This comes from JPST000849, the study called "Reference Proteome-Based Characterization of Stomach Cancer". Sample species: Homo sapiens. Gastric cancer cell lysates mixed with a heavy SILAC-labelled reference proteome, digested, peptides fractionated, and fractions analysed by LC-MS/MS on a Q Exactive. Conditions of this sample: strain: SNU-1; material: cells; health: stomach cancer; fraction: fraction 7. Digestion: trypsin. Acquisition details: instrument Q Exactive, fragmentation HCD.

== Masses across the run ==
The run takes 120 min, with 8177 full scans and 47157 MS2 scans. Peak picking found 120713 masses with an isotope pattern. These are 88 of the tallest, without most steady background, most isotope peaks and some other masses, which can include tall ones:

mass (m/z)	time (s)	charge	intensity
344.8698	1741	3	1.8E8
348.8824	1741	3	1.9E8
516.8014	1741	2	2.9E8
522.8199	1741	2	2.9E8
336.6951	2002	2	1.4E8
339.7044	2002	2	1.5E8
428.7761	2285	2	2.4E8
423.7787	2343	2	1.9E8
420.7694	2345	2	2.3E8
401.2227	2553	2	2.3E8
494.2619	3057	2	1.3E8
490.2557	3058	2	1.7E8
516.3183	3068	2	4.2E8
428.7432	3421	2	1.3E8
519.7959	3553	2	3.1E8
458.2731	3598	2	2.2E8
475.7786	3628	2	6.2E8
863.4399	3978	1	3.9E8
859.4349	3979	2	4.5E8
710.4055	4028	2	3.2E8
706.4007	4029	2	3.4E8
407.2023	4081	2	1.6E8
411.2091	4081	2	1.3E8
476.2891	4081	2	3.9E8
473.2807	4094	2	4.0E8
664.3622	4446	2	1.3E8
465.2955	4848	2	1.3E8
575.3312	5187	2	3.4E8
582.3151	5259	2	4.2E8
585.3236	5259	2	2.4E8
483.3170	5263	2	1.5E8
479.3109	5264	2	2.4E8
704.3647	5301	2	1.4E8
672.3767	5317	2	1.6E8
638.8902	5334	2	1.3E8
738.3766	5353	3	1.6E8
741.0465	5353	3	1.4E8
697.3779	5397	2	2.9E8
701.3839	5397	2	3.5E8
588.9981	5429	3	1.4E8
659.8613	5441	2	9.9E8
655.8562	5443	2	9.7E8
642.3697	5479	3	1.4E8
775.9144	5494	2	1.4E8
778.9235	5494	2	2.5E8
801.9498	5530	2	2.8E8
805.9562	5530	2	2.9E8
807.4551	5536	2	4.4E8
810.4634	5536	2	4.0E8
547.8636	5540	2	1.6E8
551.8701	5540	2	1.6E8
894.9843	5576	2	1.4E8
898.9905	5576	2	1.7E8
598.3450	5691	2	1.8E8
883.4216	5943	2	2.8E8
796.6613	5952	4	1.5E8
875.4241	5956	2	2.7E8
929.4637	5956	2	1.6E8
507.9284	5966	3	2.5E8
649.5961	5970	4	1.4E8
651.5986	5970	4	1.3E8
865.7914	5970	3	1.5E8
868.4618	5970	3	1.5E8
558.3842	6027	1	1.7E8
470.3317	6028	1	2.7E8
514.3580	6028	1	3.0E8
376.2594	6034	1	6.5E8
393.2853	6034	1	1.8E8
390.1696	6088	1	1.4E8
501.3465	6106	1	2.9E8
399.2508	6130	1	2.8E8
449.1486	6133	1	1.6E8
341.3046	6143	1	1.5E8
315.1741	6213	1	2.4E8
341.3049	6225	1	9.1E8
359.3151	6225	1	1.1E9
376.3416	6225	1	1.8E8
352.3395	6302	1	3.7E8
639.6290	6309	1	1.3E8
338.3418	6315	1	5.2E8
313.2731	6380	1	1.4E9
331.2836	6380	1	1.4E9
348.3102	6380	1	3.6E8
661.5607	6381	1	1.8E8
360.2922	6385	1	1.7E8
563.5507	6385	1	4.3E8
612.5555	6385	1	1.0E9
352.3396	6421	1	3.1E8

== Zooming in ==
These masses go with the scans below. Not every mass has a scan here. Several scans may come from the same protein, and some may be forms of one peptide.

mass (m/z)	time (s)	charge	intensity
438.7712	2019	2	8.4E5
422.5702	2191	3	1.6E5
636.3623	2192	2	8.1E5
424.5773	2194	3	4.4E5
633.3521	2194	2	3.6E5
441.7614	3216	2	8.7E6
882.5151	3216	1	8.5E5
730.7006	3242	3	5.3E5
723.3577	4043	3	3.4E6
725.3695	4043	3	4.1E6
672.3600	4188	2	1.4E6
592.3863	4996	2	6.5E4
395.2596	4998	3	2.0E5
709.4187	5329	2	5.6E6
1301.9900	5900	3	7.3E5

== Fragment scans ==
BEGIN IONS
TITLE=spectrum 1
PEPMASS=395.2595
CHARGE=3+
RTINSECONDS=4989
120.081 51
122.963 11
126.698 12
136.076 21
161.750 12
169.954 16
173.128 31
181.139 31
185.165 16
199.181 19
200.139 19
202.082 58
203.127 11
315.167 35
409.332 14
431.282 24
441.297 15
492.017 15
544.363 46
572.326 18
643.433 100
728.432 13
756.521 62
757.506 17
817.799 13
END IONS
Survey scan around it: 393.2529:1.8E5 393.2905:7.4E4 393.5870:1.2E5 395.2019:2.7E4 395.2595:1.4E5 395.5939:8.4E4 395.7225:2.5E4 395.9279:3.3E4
Identified fragments:
| m/z | ion |
|---|---|
| 181.139 | y1 |
| 431.282 | y3 |
| 544.363 | y4 |
| 643.433 | y5 |
| 756.521 | y6 |
| 315.167 | b3 |
| 173.128 | a2 |
| 202.082 | internal SN |
Top candidate: ISNLIVLHLR[Label:13C(6)]
Assignment confidence: 0.99
Other contenders: nothing close

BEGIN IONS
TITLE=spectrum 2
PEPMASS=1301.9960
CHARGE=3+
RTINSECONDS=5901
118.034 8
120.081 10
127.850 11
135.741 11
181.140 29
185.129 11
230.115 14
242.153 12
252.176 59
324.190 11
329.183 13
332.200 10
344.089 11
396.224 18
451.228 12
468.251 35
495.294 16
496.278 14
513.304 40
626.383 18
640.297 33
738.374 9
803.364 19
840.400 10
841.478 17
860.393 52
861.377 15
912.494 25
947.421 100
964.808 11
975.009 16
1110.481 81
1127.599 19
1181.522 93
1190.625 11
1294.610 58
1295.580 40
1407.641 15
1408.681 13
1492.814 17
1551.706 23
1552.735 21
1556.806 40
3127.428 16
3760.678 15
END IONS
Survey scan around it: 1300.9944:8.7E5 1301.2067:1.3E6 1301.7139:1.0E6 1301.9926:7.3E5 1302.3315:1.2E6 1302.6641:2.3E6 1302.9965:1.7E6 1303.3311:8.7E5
Identified fragments:
| m/z | ion |
|---|---|
| 181.140 | y1 |
| 252.176 | y2 |
| 468.251 | y4 |
| 640.297 | y6 |
| 803.364 | y7 |
| 860.393 | y8 |
| 947.421 | y9 |
| 1110.481 | y10 |
| 1181.522 | y11 |
| 1294.610 | y12 |
| 185.129 | b2 |
| 513.304 | b5 |
| 626.383 | b6 |
| 841.478 | b8 |
| 1127.599 | b11 |
| 451.228 | y4-NH3 |
| 396.224 | b4-H2O |
| 495.294 | b5-H2O |
| 496.278 | b5-NH3 |
| 230.115 | internal TQ |
| 329.183 | internal TQV |
Top candidate: ALTQVLSQANTGGVQSTLLLNNEGSLLAYSGYGDTDAR[Label:13C(6)]
Assignment confidence: 0.90
Other contenders: nothing close

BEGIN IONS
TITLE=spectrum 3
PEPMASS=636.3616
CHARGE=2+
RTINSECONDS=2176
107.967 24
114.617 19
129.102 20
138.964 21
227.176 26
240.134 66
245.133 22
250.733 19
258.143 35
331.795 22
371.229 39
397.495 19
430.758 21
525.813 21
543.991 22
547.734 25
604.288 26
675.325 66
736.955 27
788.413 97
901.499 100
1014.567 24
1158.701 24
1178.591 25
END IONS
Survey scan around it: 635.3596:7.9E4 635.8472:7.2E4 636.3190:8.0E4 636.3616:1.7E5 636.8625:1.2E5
Identified fragments:
| m/z | ion |
|---|---|
| 604.288 | y5 |
| 675.325 | y6 |
| 788.413 | y7 |
| 901.499 | y8 |
| 1014.567 | y9 |
| 258.143 | b3 |
| 371.229 | b4 |
| 240.134 | b3-H2O |
| 227.176 | internal II |
Top candidate: GTVIIIANHGDR[Label:13C(6)]
Assignment confidence: 0.90
Other contenders: nothing close

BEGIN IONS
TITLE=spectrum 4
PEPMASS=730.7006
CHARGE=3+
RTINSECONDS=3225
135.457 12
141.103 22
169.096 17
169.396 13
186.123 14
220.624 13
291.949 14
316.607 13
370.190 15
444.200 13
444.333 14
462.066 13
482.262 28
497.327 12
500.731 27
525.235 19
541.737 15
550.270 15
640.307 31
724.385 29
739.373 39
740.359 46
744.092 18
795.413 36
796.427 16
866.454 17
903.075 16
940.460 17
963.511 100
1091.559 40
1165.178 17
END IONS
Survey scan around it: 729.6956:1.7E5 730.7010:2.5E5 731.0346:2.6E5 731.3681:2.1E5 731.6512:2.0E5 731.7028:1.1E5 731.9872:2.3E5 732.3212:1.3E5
Identified fragments:
| m/z | ion |
|---|---|
| 724.385 | y7 |
| 795.413 | y8 |
| 866.454 | y9 |
| 963.511 | y10 |
| 482.262 | y10++ |
| 1091.559 | y12 |
| 640.307 | b7 |
| 739.373 | b8 |
| 370.190 | b8++ |
| 500.731 | b10++ |
| 550.270 | b11++ |
| 141.103 | internal AP-CO |
| 169.096 | internal AP |
Top candidate: SGSHTVAVM[Oxidation]NVGAPAAGMNAAVR[Label:13C(6)]
Assignment confidence: 0.90
Other contenders: nothing close

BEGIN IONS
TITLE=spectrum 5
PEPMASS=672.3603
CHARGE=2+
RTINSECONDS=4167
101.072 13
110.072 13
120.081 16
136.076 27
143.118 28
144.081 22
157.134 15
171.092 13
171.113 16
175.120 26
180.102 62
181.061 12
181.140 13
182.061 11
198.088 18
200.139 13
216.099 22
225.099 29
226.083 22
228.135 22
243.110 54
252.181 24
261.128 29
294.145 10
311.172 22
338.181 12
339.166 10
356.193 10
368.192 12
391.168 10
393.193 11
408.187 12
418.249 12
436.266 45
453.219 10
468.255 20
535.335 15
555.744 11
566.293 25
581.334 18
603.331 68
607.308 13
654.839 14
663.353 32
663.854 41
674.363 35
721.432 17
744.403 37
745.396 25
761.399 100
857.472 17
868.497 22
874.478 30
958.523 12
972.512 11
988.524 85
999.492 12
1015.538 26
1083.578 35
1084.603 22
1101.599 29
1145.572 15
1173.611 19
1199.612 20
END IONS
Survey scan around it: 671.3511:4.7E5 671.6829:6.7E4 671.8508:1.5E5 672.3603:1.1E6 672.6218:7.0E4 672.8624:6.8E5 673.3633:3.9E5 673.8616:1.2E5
Identified fragments:
| m/z | ion |
|---|---|
| 175.120 | y1 |
| 393.193 | y3 |
| 603.331 | y5 |
| 674.363 | y6 |
| 761.399 | y7 |
| 874.478 | y8 |
| 988.524 | y9 |
| 1101.599 | y10 |
| 243.110 | b2 |
| 356.193 | b3 |
| 857.472 | y8-NH3 |
| 1084.603 | y10-NH3 |
| 225.099 | b2-H2O |
| 226.083 | b2-NH3 |
| 338.181 | b3-H2O |
| 339.166 | b3-NH3 |
| 566.293 | b5-NH3 |
| 101.072 | a1 |
| 663.353 | precursor-H2O++ |
| 663.854 | precursor-NH3++ |
| 200.139 | internal NI-CO |
| 228.135 | internal NI |
Top candidate: QNINLSAPIMSR
Assignment confidence: 0.99
Other contenders: nothing close

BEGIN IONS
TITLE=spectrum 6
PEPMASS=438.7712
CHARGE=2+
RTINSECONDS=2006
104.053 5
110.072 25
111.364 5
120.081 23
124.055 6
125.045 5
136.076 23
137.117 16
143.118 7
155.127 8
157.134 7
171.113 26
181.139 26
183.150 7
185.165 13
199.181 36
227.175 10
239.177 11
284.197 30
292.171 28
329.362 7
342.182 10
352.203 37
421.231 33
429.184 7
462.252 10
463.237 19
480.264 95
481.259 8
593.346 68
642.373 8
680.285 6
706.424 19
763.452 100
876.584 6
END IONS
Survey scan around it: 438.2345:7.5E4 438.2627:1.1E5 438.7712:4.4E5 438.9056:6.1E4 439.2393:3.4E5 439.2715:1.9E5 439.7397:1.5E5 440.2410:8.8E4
Identified fragments:
| m/z | ion |
|---|---|
| 181.139 | y1 |
| 352.203 | y3 |
| 480.264 | y4 |
| 593.346 | y5 |
| 706.424 | y6 |
| 763.452 | y7 |
| 171.113 | b2 |
| 284.197 | b3 |
| 462.252 | y4-H2O |
| 463.237 | y4-NH3 |
| 143.118 | a2 |
| 199.181 | internal LI-CO |
| 227.175 | internal LI |
Top candidate: IGLIQGNR[Label:13C(6)]
Assignment confidence: 0.99
Other contenders: nothing close

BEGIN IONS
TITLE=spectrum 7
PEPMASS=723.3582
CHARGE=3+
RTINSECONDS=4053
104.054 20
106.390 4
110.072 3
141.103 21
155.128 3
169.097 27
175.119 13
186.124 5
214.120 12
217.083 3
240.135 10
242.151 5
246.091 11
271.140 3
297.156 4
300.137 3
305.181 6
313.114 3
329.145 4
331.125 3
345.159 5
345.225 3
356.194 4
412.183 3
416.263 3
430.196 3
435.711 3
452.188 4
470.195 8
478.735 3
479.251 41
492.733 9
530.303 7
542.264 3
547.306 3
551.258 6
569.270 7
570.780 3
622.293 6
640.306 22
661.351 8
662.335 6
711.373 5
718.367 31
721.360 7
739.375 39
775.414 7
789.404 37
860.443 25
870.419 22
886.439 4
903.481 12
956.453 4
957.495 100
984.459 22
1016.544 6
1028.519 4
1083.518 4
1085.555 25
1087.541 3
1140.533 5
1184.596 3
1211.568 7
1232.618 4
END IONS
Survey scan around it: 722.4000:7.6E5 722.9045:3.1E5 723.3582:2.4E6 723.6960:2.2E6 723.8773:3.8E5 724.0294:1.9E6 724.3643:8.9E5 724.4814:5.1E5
Identified fragments:
| m/z | ion |
|---|---|
| 175.119 | y1 |
| 345.225 | y3 |
| 416.263 | y4 |
| 530.303 | y5 |
| 661.351 | y6 |
| 718.367 | y7 |
| 789.404 | y8 |
| 860.443 | y9 |
| 957.495 | y10 |
| 479.251 | y10++ |
| 1085.555 | y12 |
| 470.195 | b5 |
| 569.270 | b6 |
| 640.306 | b7 |
| 739.375 | b8 |
| 870.419 | b9 |
| 435.711 | b9++ |
| 984.459 | b10 |
| 492.733 | b10++ |
| 1083.518 | b11 |
| 542.264 | b11++ |
| 570.780 | b12++ |
| 452.188 | b5-H2O |
| 551.258 | b6-H2O |
| 622.293 | b7-H2O |
| 721.360 | b8-H2O |
| 141.103 | internal AP-CO |
| 169.097 | internal AP |
| 186.124 | internal NV-CO |
| 214.120 | internal NV |
| 240.135 | internal APA |
| 242.151 | internal AAV |
| 246.091 | internal MN |
| 271.140 | internal NVG |
| 297.156 | internal GAPA |
| 345.159 | internal VMN |
| 356.194 | internal NAAV |
| 104.054 | M immonium |
| 110.072 | H immonium |
Top candidate: SGSHTVAVMNVGAPAAGMNAAVR
Assignment confidence: 0.90
Other contenders: nothing close

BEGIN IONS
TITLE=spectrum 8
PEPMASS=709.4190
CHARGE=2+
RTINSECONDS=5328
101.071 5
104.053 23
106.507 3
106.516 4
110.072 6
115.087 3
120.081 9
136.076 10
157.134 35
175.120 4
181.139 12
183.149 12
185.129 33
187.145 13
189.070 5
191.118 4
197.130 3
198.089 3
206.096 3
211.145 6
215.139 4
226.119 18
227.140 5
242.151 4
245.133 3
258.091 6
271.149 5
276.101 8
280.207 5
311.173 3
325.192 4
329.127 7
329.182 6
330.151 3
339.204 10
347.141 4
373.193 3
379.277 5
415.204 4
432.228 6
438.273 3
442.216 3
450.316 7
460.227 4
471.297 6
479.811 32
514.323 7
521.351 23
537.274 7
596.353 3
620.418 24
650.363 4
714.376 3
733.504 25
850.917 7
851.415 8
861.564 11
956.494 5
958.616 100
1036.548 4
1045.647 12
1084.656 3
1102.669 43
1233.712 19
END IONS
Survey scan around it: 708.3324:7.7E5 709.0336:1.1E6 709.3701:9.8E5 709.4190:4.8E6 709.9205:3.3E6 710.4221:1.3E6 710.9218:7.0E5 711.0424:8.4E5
Identified fragments:
| m/z | ion |
|---|---|
| 181.139 | y1 |
| 280.207 | y2 |
| 379.277 | y3 |
| 450.316 | y4 |
| 521.351 | y5 |
| 620.418 | y6 |
| 733.504 | y7 |
| 861.564 | y8 |
| 958.616 | y9 |
| 479.811 | y9++ |
| 1045.647 | y10 |
| 1102.669 | y11 |
| 1233.712 | y12 |
| 185.129 | b2 |
| 373.193 | b4 |
| 460.227 | b5 |
| 471.297 | y9-NH3++ |
| 514.323 | y10-H2O++ |
| 1084.656 | y11-H2O |
| 442.216 | b5-H2O |
| 157.134 | a2 |
| 432.228 | a5 |
| 189.070 | internal MG |
| 226.119 | internal PQ |
| 242.151 | internal QL |
| 245.133 | internal LM |
| 258.091 | internal MGS-H2O |
| 276.101 | internal MGS |
| 339.204 | internal PQL |
| 438.273 | internal PQLV |
| 101.071 | Q immonium |
| 104.053 | M immonium |
Top candidate: ALMGSPQLVAAVVR[Label:13C(6)]
Assignment confidence: 0.99
Other contenders: nothing close

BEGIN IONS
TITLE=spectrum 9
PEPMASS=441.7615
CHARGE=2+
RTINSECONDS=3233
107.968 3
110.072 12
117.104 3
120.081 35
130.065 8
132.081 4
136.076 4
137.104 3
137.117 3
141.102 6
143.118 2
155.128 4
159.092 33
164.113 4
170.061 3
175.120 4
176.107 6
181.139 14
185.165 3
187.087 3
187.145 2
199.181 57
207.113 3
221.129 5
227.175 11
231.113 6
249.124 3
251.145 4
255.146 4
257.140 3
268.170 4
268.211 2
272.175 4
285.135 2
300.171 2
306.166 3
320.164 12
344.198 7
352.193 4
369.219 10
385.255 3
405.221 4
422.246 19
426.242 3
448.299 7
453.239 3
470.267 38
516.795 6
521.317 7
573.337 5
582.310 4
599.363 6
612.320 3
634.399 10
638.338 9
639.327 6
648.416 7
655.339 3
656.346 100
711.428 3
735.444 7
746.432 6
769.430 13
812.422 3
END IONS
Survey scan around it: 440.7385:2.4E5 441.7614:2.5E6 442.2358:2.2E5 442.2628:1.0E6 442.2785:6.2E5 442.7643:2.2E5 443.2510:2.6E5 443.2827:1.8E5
Identified fragments:
| m/z | ion |
|---|---|
| 181.139 | y1 |
| 268.170 | y2 |
| 369.219 | y3 |
| 470.267 | y4 |
| 656.346 | y5 |
| 769.430 | y6 |
| 227.175 | b2 |
| 164.113 | y1-NH3 |
| 251.145 | y2-NH3 |
| 352.193 | y3-NH3 |
| 453.239 | y4-NH3 |
| 638.338 | y5-H2O |
| 320.164 | y5-NH3++ |
| 199.181 | a2 |
| 272.175 | internal LW-CO |
| 300.171 | internal LW |
| 159.092 | W immonium |
Top candidate: LLWTTSR[Label:13C(6)]
Assignment confidence: 0.99
Other contenders: nothing close

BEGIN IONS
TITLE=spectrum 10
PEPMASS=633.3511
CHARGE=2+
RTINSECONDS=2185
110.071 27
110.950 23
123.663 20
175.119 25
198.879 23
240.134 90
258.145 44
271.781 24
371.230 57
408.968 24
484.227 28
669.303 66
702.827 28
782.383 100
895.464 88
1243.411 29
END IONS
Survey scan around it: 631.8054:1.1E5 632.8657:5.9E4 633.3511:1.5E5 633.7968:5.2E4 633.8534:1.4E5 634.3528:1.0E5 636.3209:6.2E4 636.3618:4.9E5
Against scan 3, this peptide measures about 6.02 Da lighter. The peaks in common include scan 3's b3 and b4. Moved by the same mass: that scan's y6 to 669.303, y7 to 782.383, y8 to 895.464.
Identified fragments:
| m/z | ion |
|---|---|
| 175.119 | y1 |
| 484.227 | y4 |
| 669.303 | y6 |
| 782.383 | y7 |
| 895.464 | y8 |
| 258.145 | b3 |
| 371.230 | b4 |
| 240.134 | b3-H2O |
| 110.071 | H immonium |
Top candidate: GTVIIIANHGDR
Assignment confidence: 0.99
Other contenders: nothing close

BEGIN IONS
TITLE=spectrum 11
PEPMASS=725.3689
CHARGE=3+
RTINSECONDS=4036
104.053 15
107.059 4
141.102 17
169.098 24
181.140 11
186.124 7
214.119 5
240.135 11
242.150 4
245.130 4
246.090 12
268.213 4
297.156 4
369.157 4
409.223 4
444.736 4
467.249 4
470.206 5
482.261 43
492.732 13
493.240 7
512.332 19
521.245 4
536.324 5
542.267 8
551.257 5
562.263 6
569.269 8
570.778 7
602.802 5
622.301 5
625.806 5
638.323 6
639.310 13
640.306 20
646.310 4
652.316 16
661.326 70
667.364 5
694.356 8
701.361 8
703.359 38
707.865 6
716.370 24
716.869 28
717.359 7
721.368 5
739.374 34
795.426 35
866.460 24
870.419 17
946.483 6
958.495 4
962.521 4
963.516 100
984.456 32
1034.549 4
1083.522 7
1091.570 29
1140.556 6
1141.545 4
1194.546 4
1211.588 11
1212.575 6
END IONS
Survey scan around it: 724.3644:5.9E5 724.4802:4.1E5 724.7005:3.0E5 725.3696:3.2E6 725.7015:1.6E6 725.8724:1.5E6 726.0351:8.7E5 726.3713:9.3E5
Relative to scan 7, the neutral mass is about 6.03 Da heavier. Shared peaks include that scan's b7, b8, b9, b10, b10++, b11, b11++ and b12++. Moved by the same mass, divided by the ion's charge: that scan's y5 to 536.324, y8 to 795.426, y9 to 866.460, y10 to 963.516, y10++ to 482.261.
Identified fragments:
| m/z | ion |
|---|---|
| 181.140 | y1 |
| 536.324 | y5 |
| 667.364 | y6 |
| 795.426 | y8 |
| 866.460 | y9 |
| 963.516 | y10 |
| 482.261 | y10++ |
| 1034.549 | y11 |
| 1091.570 | y12 |
| 369.157 | b4 |
| 470.206 | b5 |
| 569.269 | b6 |
| 640.306 | b7 |
| 739.374 | b8 |
| 870.419 | b9 |
| 984.456 | b10 |
| 492.732 | b10++ |
| 1083.522 | b11 |
| 542.267 | b11++ |
| 1140.556 | b12 |
| 570.778 | b12++ |
| 1211.588 | b13 |
| 946.483 | y10-NH3 |
| 551.257 | b6-H2O |
| 622.301 | b7-H2O |
| 721.368 | b8-H2O |
| 562.263 | b12-NH3++ |
| 1194.546 | b13-NH3 |
| 646.310 | b14-NH3++ |
| 141.102 | internal AP-CO |
| 169.098 | internal AP |
| 186.124 | internal NV-CO |
| 214.119 | internal NV |
| 240.135 | internal APA |
| 242.150 | internal AAV |
| 246.090 | internal MN |
| 297.156 | internal GAPA |
| 409.223 | internal HTVA |
| 104.053 | M immonium |
Top candidate: SGSHTVAVMNVGAPAAGMNAAVR[Label:13C(6)]
Assignment confidence: 0.99
Other contenders: nothing close

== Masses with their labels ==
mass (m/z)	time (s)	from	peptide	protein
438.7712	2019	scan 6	IGLIQGNR[Label:13C(6)]	PFKM
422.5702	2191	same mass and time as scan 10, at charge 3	GTVIIIANHGDR	UGP2
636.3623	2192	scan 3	GTVIIIANHGDR[Label:13C(6)]	UGP2
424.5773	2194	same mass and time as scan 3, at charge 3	GTVIIIANHGDR[Label:13C(6)]	UGP2
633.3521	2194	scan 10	GTVIIIANHGDR	UGP2
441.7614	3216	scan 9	LLWTTSR[Label:13C(6)]	JUP (or a close relative)
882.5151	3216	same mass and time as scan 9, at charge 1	LLWTTSR[Label:13C(6)]	JUP (or a close relative)
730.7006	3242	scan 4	SGSHTVAVM[Oxidation]NVGAPAAGMNAAVR[Label:13C(6)]	PFKM
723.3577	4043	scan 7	SGSHTVAVMNVGAPAAGMNAAVR	PFKM
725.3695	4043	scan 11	SGSHTVAVMNVGAPAAGMNAAVR[Label:13C(6)]	PFKM
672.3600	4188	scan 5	QNINLSAPIMSR	MCM6
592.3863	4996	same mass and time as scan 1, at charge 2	ISNLIVLHLR[Label:13C(6)]	MCM6
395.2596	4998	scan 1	ISNLIVLHLR[Label:13C(6)]	MCM6
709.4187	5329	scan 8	ALMGSPQLVAAVVR[Label:13C(6)]	JUP
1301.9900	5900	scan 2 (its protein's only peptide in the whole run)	ALTQVLSQANTGGVQSTLLLNNEGSLLAYSGYGDTDAR[Label:13C(6)]	LAMTOR2 (rests on one peptide)

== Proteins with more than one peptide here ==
- Scans 1 and 5: 2 peptides of DNA replication licensing factor MCM6 (MCM6, Q14566). These scans cover residues 518-529 and 723-732 of its 821 residues.
- Scans 4, 6, 7 and 11: 2 peptides of ATP-dependent 6-phosphofructokinase, muscle type (PFKM, P08237). These scans cover residues 398-420 and 425-432 of its 780 residues.
- Scans 8 and 9: 2 peptides of Junction plakoglobin (JUP, P14923). These scans cover residues 178-191 and 327-333 of its 745 residues. 1 of the peptides could also come from a close relative.